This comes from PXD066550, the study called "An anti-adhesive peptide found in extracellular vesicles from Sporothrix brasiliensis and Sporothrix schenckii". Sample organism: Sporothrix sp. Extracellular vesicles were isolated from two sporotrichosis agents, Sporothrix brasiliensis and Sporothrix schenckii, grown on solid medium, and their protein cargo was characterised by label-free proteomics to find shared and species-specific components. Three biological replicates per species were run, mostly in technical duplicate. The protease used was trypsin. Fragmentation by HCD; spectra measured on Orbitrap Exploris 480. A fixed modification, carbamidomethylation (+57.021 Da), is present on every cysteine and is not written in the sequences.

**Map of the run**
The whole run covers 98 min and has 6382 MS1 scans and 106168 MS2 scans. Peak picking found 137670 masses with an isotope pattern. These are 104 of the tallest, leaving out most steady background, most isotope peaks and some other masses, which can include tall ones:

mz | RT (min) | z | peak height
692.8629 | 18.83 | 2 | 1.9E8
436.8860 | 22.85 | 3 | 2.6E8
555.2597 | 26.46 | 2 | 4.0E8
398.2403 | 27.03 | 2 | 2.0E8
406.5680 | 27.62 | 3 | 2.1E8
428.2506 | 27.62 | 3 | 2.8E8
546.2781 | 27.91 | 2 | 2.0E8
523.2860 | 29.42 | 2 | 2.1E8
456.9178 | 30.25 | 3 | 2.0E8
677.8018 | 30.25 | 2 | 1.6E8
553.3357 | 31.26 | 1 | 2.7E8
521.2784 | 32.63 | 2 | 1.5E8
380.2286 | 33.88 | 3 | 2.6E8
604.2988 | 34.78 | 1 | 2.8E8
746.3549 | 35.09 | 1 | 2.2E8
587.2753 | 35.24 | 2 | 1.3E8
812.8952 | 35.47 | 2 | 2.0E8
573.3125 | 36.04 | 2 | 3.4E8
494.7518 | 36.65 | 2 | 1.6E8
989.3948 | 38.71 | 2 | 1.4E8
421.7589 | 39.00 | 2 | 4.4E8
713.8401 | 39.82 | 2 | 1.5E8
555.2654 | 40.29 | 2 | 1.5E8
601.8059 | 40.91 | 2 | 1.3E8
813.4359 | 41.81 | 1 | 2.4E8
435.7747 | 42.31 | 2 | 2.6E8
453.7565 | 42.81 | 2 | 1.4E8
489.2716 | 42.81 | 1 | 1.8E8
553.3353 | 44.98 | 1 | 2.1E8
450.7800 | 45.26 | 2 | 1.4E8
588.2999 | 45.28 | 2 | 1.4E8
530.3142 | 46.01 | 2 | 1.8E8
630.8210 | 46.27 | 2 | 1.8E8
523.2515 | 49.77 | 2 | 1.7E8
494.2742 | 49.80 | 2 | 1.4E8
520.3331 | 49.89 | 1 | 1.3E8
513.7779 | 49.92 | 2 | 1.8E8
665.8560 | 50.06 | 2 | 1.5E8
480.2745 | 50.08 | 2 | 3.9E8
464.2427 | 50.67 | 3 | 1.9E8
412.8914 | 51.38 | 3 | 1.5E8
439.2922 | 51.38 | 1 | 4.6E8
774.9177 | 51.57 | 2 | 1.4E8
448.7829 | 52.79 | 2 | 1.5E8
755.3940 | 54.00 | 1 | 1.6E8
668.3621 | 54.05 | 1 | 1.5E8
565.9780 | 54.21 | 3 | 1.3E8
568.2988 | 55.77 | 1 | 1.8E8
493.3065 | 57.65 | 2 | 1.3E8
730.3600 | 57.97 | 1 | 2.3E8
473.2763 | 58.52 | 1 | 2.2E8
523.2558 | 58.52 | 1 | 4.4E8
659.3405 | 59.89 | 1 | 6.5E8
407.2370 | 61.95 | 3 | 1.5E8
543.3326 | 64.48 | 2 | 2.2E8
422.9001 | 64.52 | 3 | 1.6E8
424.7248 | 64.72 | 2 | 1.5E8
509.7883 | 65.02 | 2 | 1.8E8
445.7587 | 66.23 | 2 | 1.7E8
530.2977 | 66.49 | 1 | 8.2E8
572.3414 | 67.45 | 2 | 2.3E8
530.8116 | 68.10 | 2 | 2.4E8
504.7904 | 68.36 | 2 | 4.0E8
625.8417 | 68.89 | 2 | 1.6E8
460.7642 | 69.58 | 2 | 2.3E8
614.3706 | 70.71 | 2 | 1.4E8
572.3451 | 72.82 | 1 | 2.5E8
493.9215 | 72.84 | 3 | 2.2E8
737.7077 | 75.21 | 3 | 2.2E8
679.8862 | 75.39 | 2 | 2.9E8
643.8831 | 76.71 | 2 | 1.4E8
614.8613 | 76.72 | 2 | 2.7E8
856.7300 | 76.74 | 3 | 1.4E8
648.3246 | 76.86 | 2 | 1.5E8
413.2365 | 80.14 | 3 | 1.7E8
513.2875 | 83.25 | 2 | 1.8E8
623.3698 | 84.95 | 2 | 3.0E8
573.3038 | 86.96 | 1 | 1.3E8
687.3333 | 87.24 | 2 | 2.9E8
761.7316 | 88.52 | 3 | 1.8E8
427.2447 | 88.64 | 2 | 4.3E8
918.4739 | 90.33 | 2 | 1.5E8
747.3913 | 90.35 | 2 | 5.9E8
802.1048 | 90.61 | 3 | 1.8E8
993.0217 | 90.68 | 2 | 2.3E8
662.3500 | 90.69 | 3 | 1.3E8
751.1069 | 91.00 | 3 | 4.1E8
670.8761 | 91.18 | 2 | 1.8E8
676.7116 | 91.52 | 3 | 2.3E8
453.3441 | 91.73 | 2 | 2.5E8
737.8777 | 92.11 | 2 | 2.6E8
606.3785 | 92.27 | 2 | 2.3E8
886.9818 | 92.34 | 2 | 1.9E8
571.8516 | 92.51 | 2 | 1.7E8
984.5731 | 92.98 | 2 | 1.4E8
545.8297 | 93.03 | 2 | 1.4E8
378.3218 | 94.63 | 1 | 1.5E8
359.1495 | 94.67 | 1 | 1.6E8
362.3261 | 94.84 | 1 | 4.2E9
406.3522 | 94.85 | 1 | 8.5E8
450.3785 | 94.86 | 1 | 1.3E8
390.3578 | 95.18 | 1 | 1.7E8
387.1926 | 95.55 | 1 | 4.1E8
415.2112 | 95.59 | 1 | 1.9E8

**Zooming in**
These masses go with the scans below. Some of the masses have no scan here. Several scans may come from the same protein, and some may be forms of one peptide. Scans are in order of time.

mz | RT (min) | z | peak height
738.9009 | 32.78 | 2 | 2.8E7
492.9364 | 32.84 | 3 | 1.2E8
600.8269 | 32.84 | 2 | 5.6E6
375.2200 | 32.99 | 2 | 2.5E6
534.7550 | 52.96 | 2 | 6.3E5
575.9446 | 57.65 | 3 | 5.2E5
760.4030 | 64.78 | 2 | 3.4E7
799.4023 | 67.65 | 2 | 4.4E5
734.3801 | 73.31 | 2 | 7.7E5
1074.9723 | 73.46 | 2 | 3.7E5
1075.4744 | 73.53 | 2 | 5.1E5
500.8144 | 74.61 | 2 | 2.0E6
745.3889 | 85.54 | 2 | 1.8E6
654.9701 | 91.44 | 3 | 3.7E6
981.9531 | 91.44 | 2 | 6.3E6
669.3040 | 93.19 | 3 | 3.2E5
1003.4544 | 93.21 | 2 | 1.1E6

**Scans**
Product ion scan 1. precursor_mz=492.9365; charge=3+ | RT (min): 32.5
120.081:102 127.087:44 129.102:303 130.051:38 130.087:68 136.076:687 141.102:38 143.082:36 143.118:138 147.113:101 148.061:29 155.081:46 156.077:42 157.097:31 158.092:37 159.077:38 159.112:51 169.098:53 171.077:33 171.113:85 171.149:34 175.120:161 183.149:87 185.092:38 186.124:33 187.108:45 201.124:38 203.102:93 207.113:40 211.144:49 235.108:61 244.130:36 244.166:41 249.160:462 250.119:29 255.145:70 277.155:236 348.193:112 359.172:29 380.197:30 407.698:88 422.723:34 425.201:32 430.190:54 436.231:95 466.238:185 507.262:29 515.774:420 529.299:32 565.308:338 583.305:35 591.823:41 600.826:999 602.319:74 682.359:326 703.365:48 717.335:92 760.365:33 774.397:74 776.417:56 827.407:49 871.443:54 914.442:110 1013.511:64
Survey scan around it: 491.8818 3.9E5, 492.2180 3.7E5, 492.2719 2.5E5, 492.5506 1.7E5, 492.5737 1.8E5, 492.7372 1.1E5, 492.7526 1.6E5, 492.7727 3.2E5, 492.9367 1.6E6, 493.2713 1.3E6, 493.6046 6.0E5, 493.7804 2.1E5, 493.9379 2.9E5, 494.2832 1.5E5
Best match: LYAVVSSRPGQSGR 99%
Protein: 40S ribosomal protein S8 (RPS8A, A0ABP0CCV2, Sporothrix eucalyptigena)
Labelled peaks:
120.081 102 ?
127.087 44 internal PG-CO
129.102 303 ?
130.051 38 ?
130.087 68 ?
136.076 687 imm(Y)
141.102 38 ?
143.082 36 ?
143.118 138 internal AV-CO
147.113 101 ?
148.061 29 ?
155.081 46 internal PG
156.077 42 ?
157.097 31 ?
158.092 37 y1-NH3
159.077 38 ?
159.112 51 internal VS-CO
169.098 53 internal VS-H2O
171.077 33 ?
171.113 85 internal AV
171.149 34 ?
175.120 161 y1
183.149 87 ?
185.092 38 ?
186.124 33 ?
187.108 45 internal VS
201.124 38 ?
203.102 93 ?
207.113 40 internal YA-CO
211.144 49 ?
235.108 61 internal YA
244.130 36 ?
244.166 41 ?
249.160 462 a2
250.119 29 ?
255.145 70 ?
277.155 236 b2
348.193 112 b3
359.172 29 ?
380.197 30 ?
407.698 88 ?
422.723 34 y8 2+
425.201 32 ?
430.190 54 ?
436.231 95 ?
466.238 185 y9 2+
507.262 29 y10-NH3 2+
515.774 420 y10 2+
529.299 32 ?
565.308 338 y11 2+
583.305 35 ?
591.823 41 y12-H2O 2+
600.826 999 y12 2+
602.319 74 ?
682.359 326 y13 2+
703.365 48 ?
717.335 92 ?
760.365 33 ?
774.397 74 ?
776.417 56 ?
827.407 49 y8-NH3
871.443 54 ?
914.442 110 y9-NH3
1013.511 64 y10-NH3

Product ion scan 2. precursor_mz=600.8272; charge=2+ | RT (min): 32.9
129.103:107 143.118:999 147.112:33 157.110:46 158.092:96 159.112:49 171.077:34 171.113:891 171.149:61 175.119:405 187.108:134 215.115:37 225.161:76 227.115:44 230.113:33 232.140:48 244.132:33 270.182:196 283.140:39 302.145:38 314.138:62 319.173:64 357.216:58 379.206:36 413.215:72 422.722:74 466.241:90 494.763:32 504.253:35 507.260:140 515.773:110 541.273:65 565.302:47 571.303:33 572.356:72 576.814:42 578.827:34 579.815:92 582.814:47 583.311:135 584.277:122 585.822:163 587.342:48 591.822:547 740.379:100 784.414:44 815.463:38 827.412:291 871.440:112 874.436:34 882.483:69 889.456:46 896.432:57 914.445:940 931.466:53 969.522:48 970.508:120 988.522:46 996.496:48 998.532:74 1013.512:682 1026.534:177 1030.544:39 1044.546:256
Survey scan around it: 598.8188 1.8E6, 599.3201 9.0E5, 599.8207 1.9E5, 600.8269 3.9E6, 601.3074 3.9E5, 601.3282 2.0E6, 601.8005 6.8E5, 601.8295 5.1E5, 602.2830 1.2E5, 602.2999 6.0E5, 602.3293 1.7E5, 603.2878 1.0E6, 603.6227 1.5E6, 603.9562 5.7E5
Relative to scan 1, the neutral mass is about 276.15 Da lighter. The two peak together, so the shorter may have broken off the longer in the ion source. Shared peaks include that scan's y1, y8 2+, y9 2+, y10 2+ and y11 2+.
Best match: AVVSSRPGQSGR 99%
Protein: 40S ribosomal protein S8 (RPS8A, A0ABP0CCV2, Sporothrix eucalyptigena)
Labelled peaks:
129.103 107 ?
143.118 999 a2
147.112 33 ?
157.110 46 y1-H2O
158.092 96 y1-NH3
159.112 49 internal VS-CO
171.077 34 ?
171.113 891 b2
171.149 61 ?
175.119 405 y1
187.108 134 internal VS
215.115 37 y2-NH3
225.161 76 ?
227.115 44 ?
230.113 33 ?
232.140 48 y2
244.132 33 ?
270.182 196 b3
283.140 39 internal PGQ
302.145 38 y3-NH3
314.138 62 ?
319.173 64 y3
357.216 58 b4
379.206 36 y7 2+
413.215 72 ?
422.722 74 y8 2+
466.241 90 y9 2+
494.763 32 ?
504.253 35 y5
507.260 140 y10-NH3 2+
515.773 110 y10 2+
541.273 65 ?
565.302 47 y11 2+
571.303 33 ?
572.356 72 ?
576.814 42 ?
578.827 34 ?
579.815 92 ?
582.814 47 ?
583.311 135 b6-NH3
584.277 122 y6-NH3
585.822 163 ?
587.342 48 ?
591.822 547 precursor-H2O 2+
740.379 100 y7-NH3
784.414 44 ?
815.463 38 ?
827.412 291 y8-NH3
871.440 112 ?
874.436 34 ?
882.483 69 b9
889.456 46 ?
896.432 57 ?
914.445 940 y9-NH3
931.466 53 y9
969.522 48 b10
970.508 120 ?
988.522 46 ?
996.496 48 ?
998.532 74 a11
1013.512 682 y10-NH3
1026.534 177 b11
1030.544 39 y10
1044.546 256 ?

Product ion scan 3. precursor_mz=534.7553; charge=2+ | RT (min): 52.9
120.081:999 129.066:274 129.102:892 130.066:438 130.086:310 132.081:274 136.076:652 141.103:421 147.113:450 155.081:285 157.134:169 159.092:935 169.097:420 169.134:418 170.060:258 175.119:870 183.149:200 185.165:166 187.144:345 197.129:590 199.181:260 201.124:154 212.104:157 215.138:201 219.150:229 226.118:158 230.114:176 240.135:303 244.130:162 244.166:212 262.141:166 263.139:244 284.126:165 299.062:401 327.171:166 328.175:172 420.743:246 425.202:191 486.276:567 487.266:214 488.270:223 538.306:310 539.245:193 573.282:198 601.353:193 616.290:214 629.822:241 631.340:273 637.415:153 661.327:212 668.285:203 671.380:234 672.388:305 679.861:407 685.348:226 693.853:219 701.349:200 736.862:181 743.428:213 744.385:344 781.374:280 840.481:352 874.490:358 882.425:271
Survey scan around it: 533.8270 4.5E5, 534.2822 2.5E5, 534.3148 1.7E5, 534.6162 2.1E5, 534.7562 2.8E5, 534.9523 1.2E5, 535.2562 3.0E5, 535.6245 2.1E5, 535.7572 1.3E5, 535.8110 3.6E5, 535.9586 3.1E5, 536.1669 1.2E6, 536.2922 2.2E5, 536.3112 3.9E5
Best match: WTIENYDK 99%
Protein: Adenylyl cyclase-associated protein (SRV2, A0ABP0BKI2, Sporothrix eucalyptigena)
Labelled peaks:
120.081 999 ?
129.066 274 ?
129.102 892 y1-H2O
130.066 438 ?
130.086 310 y1-NH3
132.081 274 ?
136.076 652 imm(Y)
141.103 421 ?
147.113 450 y1
155.081 285 ?
157.134 169 ?
159.092 935 imm(W)
169.097 420 ?
169.134 418 ?
170.060 258 ?
175.119 870 ?
183.149 200 ?
185.165 166 ?
187.144 345 ?
197.129 590 ?
199.181 260 ?
201.124 154 ?
212.104 157 ?
215.138 201 ?
219.150 229 ?
226.118 158 ?
230.114 176 ?
240.135 303 ?
244.130 162 y2-H2O
244.166 212 ?
262.141 166 y2
263.139 244 ?
284.126 165 ?
299.062 401 ?
327.171 166 ?
328.175 172 ?
420.743 246 ?
425.202 191 y3
486.276 567 ?
487.266 214 ?
488.270 223 ?
538.306 310 ?
539.245 193 y4
573.282 198 ?
601.353 193 ?
616.290 214 ?
629.822 241 ?
631.340 273 ?
637.415 153 ?
661.327 212 ?
668.285 203 y5
671.380 234 ?
672.388 305 ?
679.861 407 ?
685.348 226 ?
693.853 219 ?
701.349 200 ?
736.862 181 ?
743.428 213 ?
744.385 344 ?
781.374 280 y6
840.481 352 ?
874.490 358 ?
882.425 271 y7

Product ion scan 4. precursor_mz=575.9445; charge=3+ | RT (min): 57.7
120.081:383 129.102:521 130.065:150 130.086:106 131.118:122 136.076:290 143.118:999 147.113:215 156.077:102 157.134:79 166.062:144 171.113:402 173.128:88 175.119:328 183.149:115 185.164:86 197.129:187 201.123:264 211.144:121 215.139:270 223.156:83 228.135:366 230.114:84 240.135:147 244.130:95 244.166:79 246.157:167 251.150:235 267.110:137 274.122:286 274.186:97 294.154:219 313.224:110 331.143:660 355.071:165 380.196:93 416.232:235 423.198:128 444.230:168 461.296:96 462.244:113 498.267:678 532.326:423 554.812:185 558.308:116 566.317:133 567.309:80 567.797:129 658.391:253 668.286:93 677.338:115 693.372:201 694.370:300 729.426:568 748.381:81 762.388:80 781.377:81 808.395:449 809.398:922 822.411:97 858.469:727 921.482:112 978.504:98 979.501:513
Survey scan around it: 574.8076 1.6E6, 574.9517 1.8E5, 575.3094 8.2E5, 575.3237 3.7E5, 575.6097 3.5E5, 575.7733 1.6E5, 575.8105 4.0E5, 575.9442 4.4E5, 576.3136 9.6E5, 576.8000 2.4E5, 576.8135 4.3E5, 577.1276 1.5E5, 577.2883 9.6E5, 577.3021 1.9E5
Best match: ELDGNKWTIENYDK with an M+1 precursor 60%
Protein: Adenylyl cyclase-associated protein (SRV2, A0ABP0BKI2, Sporothrix eucalyptigena), if the peptide is right
Labelled peaks:
120.081 383 ?
129.102 521 y1-H2O
130.065 150 ?
130.086 106 y1-NH3
131.118 122 ?
136.076 290 imm(Y)
143.118 999 ?
147.113 215 y1
156.077 102 ?
157.134 79 ?
166.062 144 ?
171.113 402 ?
173.128 88 ?
175.119 328 ?
183.149 115 ?
185.164 86 ?
197.129 187 ?
201.123 264 ?
211.144 121 ?
215.139 270 a2
223.156 83 ?
228.135 366 ?
230.114 84 ?
240.135 147 ?
244.130 95 y2-H2O
244.166 79 ?
246.157 167 ?
251.150 235 ?
267.110 137 ?
274.122 286 ?
274.186 97 ?
294.154 219 ?
313.224 110 ?
331.143 660 ?
355.071 165 ?
380.196 93 ?
416.232 235 ?
423.198 128 ?
444.230 168 ?
461.296 96 ?
462.244 113 ?
498.267 678 ?
532.326 423 ?
554.812 185 ?
558.308 116 ?
566.317 133 ?
567.309 80 ?
567.797 129 ?
658.391 253 ?
668.286 93 y5
677.338 115 ?
693.372 201 ?
694.370 300 ?
729.426 568 ?
748.381 81 ?
762.388 80 ?
781.377 81 y6
808.395 449 ?
809.398 922 ?
822.411 97 ?
858.469 727 ?
921.482 112 ?
978.504 98 ?
979.501 513 ?

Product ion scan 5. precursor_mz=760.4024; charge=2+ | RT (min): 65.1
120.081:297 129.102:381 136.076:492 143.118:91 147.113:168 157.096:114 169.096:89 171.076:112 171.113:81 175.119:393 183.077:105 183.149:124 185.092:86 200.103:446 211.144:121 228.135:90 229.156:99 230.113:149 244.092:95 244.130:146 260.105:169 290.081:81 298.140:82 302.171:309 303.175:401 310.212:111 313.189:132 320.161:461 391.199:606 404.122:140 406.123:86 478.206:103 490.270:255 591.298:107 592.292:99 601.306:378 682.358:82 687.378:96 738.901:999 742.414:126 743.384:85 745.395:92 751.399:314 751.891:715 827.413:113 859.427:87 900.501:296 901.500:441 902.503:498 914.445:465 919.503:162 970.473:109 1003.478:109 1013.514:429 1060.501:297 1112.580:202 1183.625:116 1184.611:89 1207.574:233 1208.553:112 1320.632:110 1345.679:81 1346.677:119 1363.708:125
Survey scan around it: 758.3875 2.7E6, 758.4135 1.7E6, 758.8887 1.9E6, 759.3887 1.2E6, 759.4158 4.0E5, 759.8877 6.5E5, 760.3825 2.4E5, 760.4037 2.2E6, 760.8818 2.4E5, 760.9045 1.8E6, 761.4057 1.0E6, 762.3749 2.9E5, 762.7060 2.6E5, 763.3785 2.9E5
Best match: [+43.0058]-LYAVVSSRPGQSGR 40%
Protein: 40S ribosomal protein S8 (RPS8A, A0ABP0CCV2, Sporothrix eucalyptigena), if the peptide is right
Labelled peaks:
120.081 297 ?
129.102 381 a1
136.076 492 imm(Y)
143.118 91 internal AV-CO
147.113 168 ?
157.096 114 b1
169.096 89 ?
171.076 112 ?
171.113 81 internal AV
175.119 393 y1
183.077 105 ?
183.149 124 ?
185.092 86 ?
200.103 446 ?
211.144 121 ?
228.135 90 ?
229.156 99 ?
230.113 149 ?
244.092 95 ?
244.130 146 ?
260.105 169 ?
290.081 81 ?
298.140 82 ?
302.171 309 ?
303.175 401 ?
310.212 111 ?
313.189 132 ?
320.161 461 b2
391.199 606 b3
404.122 140 ?
406.123 86 ?
478.206 103 ?
490.270 255 b4
591.298 107 ?
592.292 99 ?
601.306 378 y6
682.358 82 y13 2+
687.378 96 ?
738.901 999 ?
742.414 126 ?
743.384 85 ?
745.395 92 b7-H2O
751.399 314 precursor-H2O 2+
751.891 715 precursor-NH3 2+
827.413 113 y8-NH3
859.427 87 ?
900.501 296 ?
901.500 441 ?
902.503 498 ?
914.445 465 y9-NH3
919.503 162 b8
970.473 109 ?
1003.478 109 ?
1013.514 429 y10-NH3
1060.501 297 ?
1112.580 202 y11-NH3
1183.625 116 b11-H2O
1184.611 89 b11-NH3
1207.574 233 ?
1208.553 112 ?
1320.632 110 ?
1345.679 81 b13
1346.677 119 y13-NH3
1363.708 125 y13

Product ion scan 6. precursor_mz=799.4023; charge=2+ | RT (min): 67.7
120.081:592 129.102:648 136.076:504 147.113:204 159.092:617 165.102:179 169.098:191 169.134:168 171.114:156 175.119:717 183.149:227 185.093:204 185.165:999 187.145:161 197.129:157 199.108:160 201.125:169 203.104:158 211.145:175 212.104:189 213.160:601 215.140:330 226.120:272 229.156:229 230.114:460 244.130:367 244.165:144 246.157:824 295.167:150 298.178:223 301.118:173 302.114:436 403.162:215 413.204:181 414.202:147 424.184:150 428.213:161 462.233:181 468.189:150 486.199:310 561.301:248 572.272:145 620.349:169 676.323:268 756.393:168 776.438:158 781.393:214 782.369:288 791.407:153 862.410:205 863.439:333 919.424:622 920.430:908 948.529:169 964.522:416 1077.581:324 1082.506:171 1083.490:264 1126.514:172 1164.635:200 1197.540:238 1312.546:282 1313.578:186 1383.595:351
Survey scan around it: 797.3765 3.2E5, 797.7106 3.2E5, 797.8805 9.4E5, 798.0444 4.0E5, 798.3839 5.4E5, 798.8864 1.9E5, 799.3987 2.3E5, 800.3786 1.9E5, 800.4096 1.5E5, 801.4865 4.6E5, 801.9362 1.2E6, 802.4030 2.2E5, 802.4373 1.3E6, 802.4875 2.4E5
Best match: GCAGSSITSGVLFNAR with an M+1 precursor 70%
Protein: AB hydrolase-1 domain-containing protein (SEUCBS140593_005141, A0ABP0BUA3, Sporothrix eucalyptigena), if the peptide is right
Labelled peaks:
120.081 592 imm(F)
129.102 648 ?
136.076 504 ?
147.113 204 ?
159.092 617 ?
165.102 179 ?
169.098 191 ?
169.134 168 ?
171.114 156 ?
175.119 717 y1
183.149 227 ?
185.093 204 ?
185.165 999 ?
187.145 161 ?
197.129 157 ?
199.108 160 ?
201.125 169 ?
203.104 158 ?
211.145 175 ?
212.104 189 ?
213.160 601 ?
215.140 330 ?
226.120 272 ?
229.156 229 ?
230.114 460 ?
244.130 367 ?
244.165 144 ?
246.157 824 y2
295.167 150 ?
298.178 223 ?
301.118 173 ?
302.114 436 ?
403.162 215 ?
413.204 181 ?
414.202 147 ?
424.184 150 ?
428.213 161 ?
462.233 181 ?
468.189 150 ?
486.199 310 ?
561.301 248 ?
572.272 145 ?
620.349 169 y5
676.323 268 ?
756.393 168 ?
776.438 158 y7
781.393 214 ?
782.369 288 ?
791.407 153 ?
862.410 205 ?
863.439 333 ?
919.424 622 ?
920.430 908 ?
948.529 169 ?
964.522 416 y9
1077.581 324 ?
1082.506 171 ?
1083.490 264 ?
1126.514 172 ?
1164.635 200 y11
1197.540 238 ?
1312.546 282 ?
1313.578 186 ?
1383.595 351 ?

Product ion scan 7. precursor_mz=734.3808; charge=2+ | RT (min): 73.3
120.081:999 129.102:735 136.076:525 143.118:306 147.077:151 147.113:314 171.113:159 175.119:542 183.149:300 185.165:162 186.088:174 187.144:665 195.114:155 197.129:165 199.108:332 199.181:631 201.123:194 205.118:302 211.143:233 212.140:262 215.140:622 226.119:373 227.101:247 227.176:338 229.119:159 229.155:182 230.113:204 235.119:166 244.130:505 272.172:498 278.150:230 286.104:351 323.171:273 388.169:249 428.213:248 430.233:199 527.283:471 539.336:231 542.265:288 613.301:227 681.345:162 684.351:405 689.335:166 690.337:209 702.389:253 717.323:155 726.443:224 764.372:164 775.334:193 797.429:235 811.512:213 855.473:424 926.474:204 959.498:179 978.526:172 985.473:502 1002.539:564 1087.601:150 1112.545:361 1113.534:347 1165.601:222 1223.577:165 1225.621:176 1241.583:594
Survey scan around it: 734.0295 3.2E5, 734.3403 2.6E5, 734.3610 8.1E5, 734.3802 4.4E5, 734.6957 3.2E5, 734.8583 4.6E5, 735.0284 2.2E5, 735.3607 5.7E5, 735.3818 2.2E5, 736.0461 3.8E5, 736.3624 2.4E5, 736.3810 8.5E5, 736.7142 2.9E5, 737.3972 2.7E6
Best match: ILEGEELAFYQR 99%
Protein: 40S ribosomal protein S8 (RPS8A, A0ABP0CCV2, Sporothrix eucalyptigena)
Labelled peaks:
120.081 999 imm(F)
129.102 735 ?
136.076 525 imm(Y)
143.118 306 ?
147.077 151 ?
147.113 314 ?
171.113 159 ?
175.119 542 y1
183.149 300 ?
185.165 162 ?
186.088 174 ?
187.144 665 ?
195.114 155 ?
197.129 165 ?
199.108 332 ?
199.181 631 a2
201.123 194 ?
205.118 302 ?
211.143 233 ?
212.140 262 ?
215.140 622 ?
226.119 373 ?
227.101 247 ?
227.176 338 b2
229.119 159 ?
229.155 182 ?
230.113 204 ?
235.119 166 ?
244.130 505 ?
272.172 498 ?
278.150 230 ?
286.104 351 ?
323.171 273 ?
388.169 249 ?
428.213 248 ?
430.233 199 ?
527.283 471 ?
539.336 231 ?
542.265 288 ?
613.301 227 y4
681.345 162 ?
684.351 405 y5
689.335 166 ?
690.337 209 ?
702.389 253 ?
717.323 155 ?
726.443 224 ?
764.372 164 ?
775.334 193 ?
797.429 235 y6
811.512 213 ?
855.473 424 ?
926.474 204 y7
959.498 179 ?
978.526 172 ?
985.473 502 ?
1002.539 564 ?
1087.601 150 ?
1112.545 361 y9
1113.534 347 ?
1165.601 222 b10
1223.577 165 y10-H2O
1225.621 176 ?
1241.583 594 y10

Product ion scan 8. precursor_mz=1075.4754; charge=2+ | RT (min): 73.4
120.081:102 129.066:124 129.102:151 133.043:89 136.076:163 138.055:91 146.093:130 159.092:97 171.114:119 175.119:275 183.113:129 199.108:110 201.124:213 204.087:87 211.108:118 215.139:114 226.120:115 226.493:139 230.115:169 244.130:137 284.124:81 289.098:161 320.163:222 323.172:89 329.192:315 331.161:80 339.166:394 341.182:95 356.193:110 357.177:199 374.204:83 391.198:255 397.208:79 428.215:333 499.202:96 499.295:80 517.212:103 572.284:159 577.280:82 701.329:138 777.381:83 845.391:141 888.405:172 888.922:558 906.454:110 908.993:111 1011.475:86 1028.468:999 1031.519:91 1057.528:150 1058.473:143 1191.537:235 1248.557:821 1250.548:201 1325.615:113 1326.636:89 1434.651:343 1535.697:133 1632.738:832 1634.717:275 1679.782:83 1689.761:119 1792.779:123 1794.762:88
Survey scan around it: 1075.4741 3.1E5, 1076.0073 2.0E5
Best match: EVQCPTWGYPTEEAYYR with an M+1 precursor 99%
Protein: AB hydrolase-1 domain-containing protein (SEUCBS140593_005141, A0ABP0BUA3, Sporothrix eucalyptigena)
Labelled peaks:
120.081 102 ?
129.066 124 ?
129.102 151 ?
133.043 89 imm(C(cam))
136.076 163 imm(Y)
138.055 91 ?
146.093 130 ?
159.092 97 imm(W)
171.114 119 internal PT-CO
175.119 275 y1
183.113 129 ?
199.108 110 internal PT
201.124 213 a2
204.087 87 ?
211.108 118 b2-H2O
215.139 114 ?
226.120 115 ?
226.493 139 ?
230.115 169 ?
244.130 137 ?
284.124 81 ?
289.098 161 internal QC
320.163 222 ?
323.172 89 ?
329.192 315 ?
331.161 80 ?
339.166 394 b3-H2O
341.182 95 ?
356.193 110 ?
357.177 199 b3
374.204 83 ?
391.198 255 ?
397.208 79 ?
428.215 333 ?
499.202 96 b4-H2O
499.295 80 ?
517.212 103 b4
572.284 159 y4
577.280 82 ?
701.329 138 y5
777.381 83 ?
845.391 141 ?
888.405 172 ?
888.922 558 ?
906.454 110 ?
908.993 111 ?
1011.475 86 ?
1028.468 999 y8
1031.519 91 ?
1057.528 150 ?
1058.473 143 ?
1191.537 235 y9
1248.557 821 y10
1250.548 201 ?
1325.615 113 ?
1326.636 89 ?
1434.651 343 y11
1535.697 133 y12
1632.738 832 y13
1634.717 275 ?
1679.782 83 ?
1689.761 119 ?
1792.779 123 y14
1794.762 88 b15-NH3

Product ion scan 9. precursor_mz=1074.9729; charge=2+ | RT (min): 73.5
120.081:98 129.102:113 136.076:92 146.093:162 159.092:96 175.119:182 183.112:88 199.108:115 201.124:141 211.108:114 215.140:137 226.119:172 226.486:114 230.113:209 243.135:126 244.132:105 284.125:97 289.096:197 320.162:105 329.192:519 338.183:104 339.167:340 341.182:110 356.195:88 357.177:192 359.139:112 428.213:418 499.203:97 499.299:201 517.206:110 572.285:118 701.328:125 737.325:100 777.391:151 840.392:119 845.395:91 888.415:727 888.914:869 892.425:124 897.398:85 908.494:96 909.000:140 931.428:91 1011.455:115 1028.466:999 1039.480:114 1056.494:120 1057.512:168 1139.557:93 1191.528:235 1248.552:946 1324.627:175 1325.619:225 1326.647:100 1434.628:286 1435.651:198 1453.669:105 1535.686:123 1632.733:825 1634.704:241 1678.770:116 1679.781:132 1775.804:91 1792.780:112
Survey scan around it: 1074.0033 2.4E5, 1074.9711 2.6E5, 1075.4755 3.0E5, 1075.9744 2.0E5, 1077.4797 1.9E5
Best match: EVQCPTWGYPTEEAYYR 99%
Protein: AB hydrolase-1 domain-containing protein (SEUCBS140593_005141, A0ABP0BUA3, Sporothrix eucalyptigena)
Labelled peaks:
120.081 98 ?
129.102 113 ?
136.076 92 imm(Y)
146.093 162 ?
159.092 96 imm(W)
175.119 182 y1
183.112 88 ?
199.108 115 internal PT
201.124 141 a2
211.108 114 b2-H2O
215.140 137 ?
226.119 172 ?
226.486 114 ?
230.113 209 ?
243.135 126 ?
244.132 105 ?
284.125 97 ?
289.096 197 internal QC
320.162 105 ?
329.192 519 ?
338.183 104 y2
339.167 340 b3-H2O
341.182 110 ?
356.195 88 ?
357.177 192 b3
359.139 112 internal CPT
428.213 418 ?
499.203 97 b4-H2O
499.299 201 ?
517.206 110 b4
572.285 118 y4
701.328 125 y5
737.325 100 ?
777.391 151 ?
840.392 119 ?
845.395 91 ?
888.415 727 ?
888.914 869 ?
892.425 124 ?
897.398 85 ?
908.494 96 ?
909.000 140 ?
931.428 91 y7
1011.455 115 y8-NH3
1028.466 999 y8
1039.480 114 ?
1056.494 120 ?
1057.512 168 ?
1139.557 93 ?
1191.528 235 y9
1248.552 946 y10
1324.627 175 ?
1325.619 225 ?
1326.647 100 ?
1434.628 286 y11
1435.651 198 ?
1453.669 105 ?
1535.686 123 y12
1632.733 825 y13
1634.704 241 ?
1678.770 116 ?
1679.781 132 ?
1775.804 91 ?
1792.780 112 y14

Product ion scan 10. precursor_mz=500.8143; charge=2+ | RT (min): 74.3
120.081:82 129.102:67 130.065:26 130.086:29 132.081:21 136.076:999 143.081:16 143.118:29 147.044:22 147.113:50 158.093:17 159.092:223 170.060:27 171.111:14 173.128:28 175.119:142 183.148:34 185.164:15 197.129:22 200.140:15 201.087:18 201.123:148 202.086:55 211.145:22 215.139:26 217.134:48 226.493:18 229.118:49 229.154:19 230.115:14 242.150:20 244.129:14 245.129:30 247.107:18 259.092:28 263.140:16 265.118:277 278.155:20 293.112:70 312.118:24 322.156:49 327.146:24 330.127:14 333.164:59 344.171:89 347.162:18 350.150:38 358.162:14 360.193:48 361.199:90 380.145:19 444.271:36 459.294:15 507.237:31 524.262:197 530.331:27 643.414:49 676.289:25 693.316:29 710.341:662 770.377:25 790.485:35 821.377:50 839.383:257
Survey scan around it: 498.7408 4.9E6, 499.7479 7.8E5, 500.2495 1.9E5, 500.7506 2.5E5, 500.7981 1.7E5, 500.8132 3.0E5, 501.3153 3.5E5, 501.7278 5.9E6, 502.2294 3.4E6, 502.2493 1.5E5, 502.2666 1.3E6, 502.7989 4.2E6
Best match: IPFLAIQAK 90%
Protein: AB hydrolase-1 domain-containing protein (SEUCBS140593_005141, A0ABP0BUA3, Sporothrix eucalyptigena)
Labelled peaks:
120.081 82 imm(F)
129.102 67 y1-H2O
130.065 26 ?
130.086 29 y1-NH3
132.081 21 ?
136.076 999 ?
143.081 16 ?
143.118 29 ?
147.044 22 ?
147.113 50 y1
158.093 17 ?
159.092 223 ?
170.060 27 ?
171.111 14 ?
173.128 28 ?
175.119 142 ?
183.148 34 a2
185.164 15 ?
197.129 22 ?
200.140 15 y2-H2O
201.087 18 ?
201.123 148 y2-NH3
202.086 55 ?
211.145 22 b2
215.139 26 ?
217.134 48 ?
226.493 18 ?
229.118 49 ?
229.154 19 ?
230.115 14 ?
242.150 20 ?
244.129 14 ?
245.129 30 ?
247.107 18 ?
259.092 28 ?
263.140 16 ?
265.118 277 ?
278.155 20 ?
293.112 70 ?
312.118 24 ?
322.156 49 ?
327.146 24 ?
330.127 14 ?
333.164 59 ?
344.171 89 ?
347.162 18 ?
350.150 38 ?
358.162 14 ?
360.193 48 ?
361.199 90 ?
380.145 19 ?
444.271 36 y8 2+
459.294 15 y4
507.237 31 ?
524.262 197 ?
530.331 27 y5
643.414 49 y6
676.289 25 ?
693.316 29 ?
710.341 662 ?
770.377 25 ?
790.485 35 y7
821.377 50 ?
839.383 257 ?

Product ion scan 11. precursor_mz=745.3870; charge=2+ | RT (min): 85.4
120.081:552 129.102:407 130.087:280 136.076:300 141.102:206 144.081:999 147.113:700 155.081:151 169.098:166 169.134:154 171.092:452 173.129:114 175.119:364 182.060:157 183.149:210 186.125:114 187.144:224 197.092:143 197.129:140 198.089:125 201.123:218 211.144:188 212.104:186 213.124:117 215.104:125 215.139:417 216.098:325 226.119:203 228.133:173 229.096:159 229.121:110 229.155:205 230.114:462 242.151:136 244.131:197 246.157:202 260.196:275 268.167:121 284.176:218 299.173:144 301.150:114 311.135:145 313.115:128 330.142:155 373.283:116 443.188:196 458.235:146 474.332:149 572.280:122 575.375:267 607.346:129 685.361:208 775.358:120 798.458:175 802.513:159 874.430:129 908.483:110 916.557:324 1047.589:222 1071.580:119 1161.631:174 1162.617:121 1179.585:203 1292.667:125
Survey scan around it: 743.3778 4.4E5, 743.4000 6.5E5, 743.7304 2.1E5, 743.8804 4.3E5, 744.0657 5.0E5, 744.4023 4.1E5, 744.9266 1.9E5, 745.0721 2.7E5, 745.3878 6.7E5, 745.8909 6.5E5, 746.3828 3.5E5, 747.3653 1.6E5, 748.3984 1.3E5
Best match: [+42.0106]-ATNNMNNLTTLIK 99%
Protein: Adenylyl cyclase-associated protein (SRV2, A0ABP0BKI2, Sporothrix eucalyptigena)
Labelled peaks:
120.081 552 ?
129.102 407 y1-H2O
130.087 280 y1-NH3
136.076 300 ?
141.102 206 ?
144.081 999 ?
147.113 700 y1
155.081 151 ?
169.098 166 ?
169.134 154 ?
171.092 452 ?
173.129 114 ?
175.119 364 ?
182.060 157 ?
183.149 210 ?
186.125 114 ?
187.144 224 ?
197.092 143 b2-H2O
197.129 140 ?
198.089 125 ?
201.123 218 ?
211.144 188 ?
212.104 186 ?
213.124 117 ?
215.104 125 b2
215.139 417 ?
216.098 325 ?
226.119 203 ?
228.133 173 ?
229.096 159 ?
229.121 110 ?
229.155 205 ?
230.114 462 ?
242.151 136 ?
244.131 197 ?
246.157 202 ?
260.196 275 y2
268.167 121 ?
284.176 218 ?
299.173 144 ?
301.150 114 a3
311.135 145 b3-H2O
313.115 128 ?
330.142 155 internal TNN
373.283 116 y3
443.188 196 b4
458.235 146 ?
474.332 149 y4
572.280 122 ?
575.375 267 y5
607.346 129 ?
685.361 208 ?
775.358 120 ?
798.458 175 ?
802.513 159 y7
874.430 129 ?
908.483 110 ?
916.557 324 y8
1047.589 222 y9
1071.580 119 ?
1161.631 174 y10
1162.617 121 ?
1179.585 203 ?
1292.667 125 ?

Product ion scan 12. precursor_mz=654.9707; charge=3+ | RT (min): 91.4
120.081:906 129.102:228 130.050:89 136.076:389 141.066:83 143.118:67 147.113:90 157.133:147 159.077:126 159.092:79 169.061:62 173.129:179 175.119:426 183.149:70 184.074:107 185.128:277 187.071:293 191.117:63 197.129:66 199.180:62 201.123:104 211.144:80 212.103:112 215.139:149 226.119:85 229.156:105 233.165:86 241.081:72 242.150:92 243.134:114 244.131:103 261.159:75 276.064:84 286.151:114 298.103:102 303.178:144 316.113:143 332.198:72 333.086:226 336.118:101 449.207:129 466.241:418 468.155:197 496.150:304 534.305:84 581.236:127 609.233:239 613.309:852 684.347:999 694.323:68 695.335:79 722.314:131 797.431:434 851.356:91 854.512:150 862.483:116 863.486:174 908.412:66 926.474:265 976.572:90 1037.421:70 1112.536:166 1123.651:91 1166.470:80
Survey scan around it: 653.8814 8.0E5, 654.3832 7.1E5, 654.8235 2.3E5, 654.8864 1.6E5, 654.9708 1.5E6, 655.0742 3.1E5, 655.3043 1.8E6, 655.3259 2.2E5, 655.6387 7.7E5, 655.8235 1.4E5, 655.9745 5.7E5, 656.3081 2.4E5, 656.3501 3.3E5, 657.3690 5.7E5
Relative to scan 7, the neutral mass is about 495.14 Da heavier. Recurring here: scan 7's y1, y4, y5, y6, y7 and y9. Shifted by that mass: that scan's b2 to 722.314 (b6 here).
Best match: CDGYILEGEELAFYQR 99%
Protein: 40S ribosomal protein S8 (RPS8A, A0ABP0CCV2, Sporothrix eucalyptigena)
Labelled peaks:
120.081 906 imm(F)
129.102 228 ?
130.050 89 ?
136.076 389 imm(Y)
141.066 83 ?
143.118 67 ?
147.113 90 ?
157.133 147 internal LA-CO
159.077 126 internal EG-CO
159.092 79 ?
169.061 62 internal EG-H2O
173.129 179 ?
175.119 426 y1
183.149 70 ?
184.074 107 ?
185.128 277 internal LA
187.071 293 internal EG
191.117 63 ?
197.129 66 ?
199.180 62 ?
201.123 104 ?
211.144 80 ?
212.103 112 ?
215.139 149 internal LE-CO
226.119 85 ?
229.156 105 ?
233.165 86 ?
241.081 72 ?
242.150 92 ?
243.134 114 internal LE
244.131 103 ?
261.159 75 ?
276.064 84 b2
286.151 114 y2-NH3
298.103 102 internal EGE-H2O
303.178 144 y2
316.113 143 internal EGE
332.198 72 internal LAF
333.086 226 b3
336.118 101 internal DGY
449.207 129 ?
466.241 418 y3
468.155 197 a4
496.150 304 b4
534.305 84 ?
581.236 127 a5
609.233 239 b5
613.309 852 y4
684.347 999 y5
694.323 68 a6
695.335 79 ?
722.314 131 b6
797.431 434 y6
851.356 91 b7
854.512 150 ?
862.483 116 ?
863.486 174 ?
908.412 66 ?
926.474 265 y7
976.572 90 ?
1037.421 70 b9
1112.536 166 y9
1123.651 91 ?
1166.470 80 b10

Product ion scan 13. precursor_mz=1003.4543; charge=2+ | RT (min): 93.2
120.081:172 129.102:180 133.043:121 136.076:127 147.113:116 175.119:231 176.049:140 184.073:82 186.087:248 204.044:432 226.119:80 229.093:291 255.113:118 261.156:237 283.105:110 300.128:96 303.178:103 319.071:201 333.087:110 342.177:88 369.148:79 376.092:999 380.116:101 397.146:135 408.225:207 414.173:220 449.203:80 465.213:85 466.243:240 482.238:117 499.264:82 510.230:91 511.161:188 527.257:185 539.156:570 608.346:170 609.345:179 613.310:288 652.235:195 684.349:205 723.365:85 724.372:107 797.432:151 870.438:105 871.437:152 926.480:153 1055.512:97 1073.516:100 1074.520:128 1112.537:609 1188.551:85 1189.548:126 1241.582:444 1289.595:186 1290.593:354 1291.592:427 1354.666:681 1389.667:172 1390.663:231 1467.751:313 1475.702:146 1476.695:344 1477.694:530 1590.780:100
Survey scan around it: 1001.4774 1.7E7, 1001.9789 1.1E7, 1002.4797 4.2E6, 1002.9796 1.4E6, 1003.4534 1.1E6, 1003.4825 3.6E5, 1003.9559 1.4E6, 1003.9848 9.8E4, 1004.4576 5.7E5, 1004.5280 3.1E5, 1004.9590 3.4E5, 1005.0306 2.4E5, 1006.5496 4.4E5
Against scan 12, this peptide measures about 43.00 Da heavier. Recurring here: that scan's y1, y2, y3, y4, y5, y6, y7 and y9. Shifted by that mass: that scan's b2 to 319.071, b3 to 376.092, b4 to 539.156, b5 to 652.235.
Best match: [+43.0058]-CDGYILEGEELAFYQR 90%
Protein: 40S ribosomal protein S8 (RPS8A, A0ABP0CCV2, Sporothrix eucalyptigena)
Labelled peaks:
120.081 172 imm(F)
129.102 180 ?
133.043 121 imm(C(cam))
136.076 127 imm(Y)
147.113 116 ?
175.119 231 y1
176.049 140 a1
184.073 82 ?
186.087 248 ?
204.044 432 b1
226.119 80 ?
229.093 291 ?
255.113 118 ?
261.156 237 ?
283.105 110 ?
300.128 96 ?
303.178 103 y2
319.071 201 b2
333.087 110 ?
342.177 88 ?
369.148 79 ?
376.092 999 b3
380.116 101 ?
397.146 135 ?
408.225 207 ?
414.173 220 ?
449.203 80 internal DGYI
465.213 85 ?
466.243 240 y3
482.238 117 ?
499.264 82 ?
510.230 91 ?
511.161 188 a4
527.257 185 ?
539.156 570 b4
608.346 170 ?
609.345 179 ?
613.310 288 y4
652.235 195 b5
684.349 205 y5
723.365 85 ?
724.372 107 ?
797.432 151 y6
870.438 105 ?
871.437 152 ?
926.480 153 y7
1055.512 97 y8
1073.516 100 ?
1074.520 128 ?
1112.537 609 y9
1188.551 85 ?
1189.548 126 ?
1241.582 444 y10
1289.595 186 ?
1290.593 354 ?
1291.592 427 ?
1354.666 681 y11
1389.667 172 ?
1390.663 231 ?
1467.751 313 y12
1475.702 146 ?
1476.695 344 ?
1477.694 530 ?
1590.780 100 ?

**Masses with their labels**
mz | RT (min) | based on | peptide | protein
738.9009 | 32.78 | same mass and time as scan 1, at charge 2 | LYAVVSSRPGQSGR | RPS8A
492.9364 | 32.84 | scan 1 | LYAVVSSRPGQSGR | RPS8A
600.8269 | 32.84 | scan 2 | AVVSSRPGQSGR | RPS8A
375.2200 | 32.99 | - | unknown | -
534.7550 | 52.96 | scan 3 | WTIENYDK | SRV2
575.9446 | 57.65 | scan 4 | ELDGNKWTIENYDK with an M+1 precursor (uncertain) | SRV2, if the peptide is right
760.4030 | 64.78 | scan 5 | [+43.0058]-LYAVVSSRPGQSGR (only a guess) | RPS8A, if the peptide is right
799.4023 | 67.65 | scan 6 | GCAGSSITSGVLFNAR with an M+1 precursor (uncertain) | AB hydrolase-1 domain-containing protein (A0ABP0BUA3), if the peptide is right
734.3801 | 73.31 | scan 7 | ILEGEELAFYQR | RPS8A
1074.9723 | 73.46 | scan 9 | EVQCPTWGYPTEEAYYR | AB hydrolase-1 domain-containing protein (A0ABP0BUA3)
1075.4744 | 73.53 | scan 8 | EVQCPTWGYPTEEAYYR with an M+1 precursor | AB hydrolase-1 domain-containing protein (A0ABP0BUA3)
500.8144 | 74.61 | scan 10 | IPFLAIQAK | AB hydrolase-1 domain-containing protein (A0ABP0BUA3)
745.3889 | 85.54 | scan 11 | [+42.0106]-ATNNMNNLTTLIK | SRV2
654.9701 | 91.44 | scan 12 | CDGYILEGEELAFYQR | RPS8A
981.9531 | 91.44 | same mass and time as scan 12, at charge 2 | CDGYILEGEELAFYQR | RPS8A
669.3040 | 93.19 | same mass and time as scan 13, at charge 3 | [+43.0058]-CDGYILEGEELAFYQR | RPS8A
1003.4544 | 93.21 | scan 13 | [+43.0058]-CDGYILEGEELAFYQR | RPS8A

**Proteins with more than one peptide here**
- Scans 1, 2, 7, 12 and 13: 4 peptides of 40S ribosomal protein S8 (RPS8A, A0ABP0CCV2, Sporothrix eucalyptigena). These scans cover residues 169-198 of its 202 residues. Scan 5 may belong here too.
- Scans 3 and 11: 2 peptides of Adenylyl cyclase-associated protein (SRV2, A0ABP0BKI2, Sporothrix eucalyptigena). These scans cover residues 2-14 and 404-411 of its 566 residues. Scan 4 may belong here too.
- Scans 8, 9 and 10: 2 peptides of AB hydrolase-1 domain-containing protein (SEUCBS140593_005141, A0ABP0BUA3, Sporothrix eucalyptigena). These scans cover residues 304-320 and 333-341 of its 435 residues. Scan 6 may belong here too.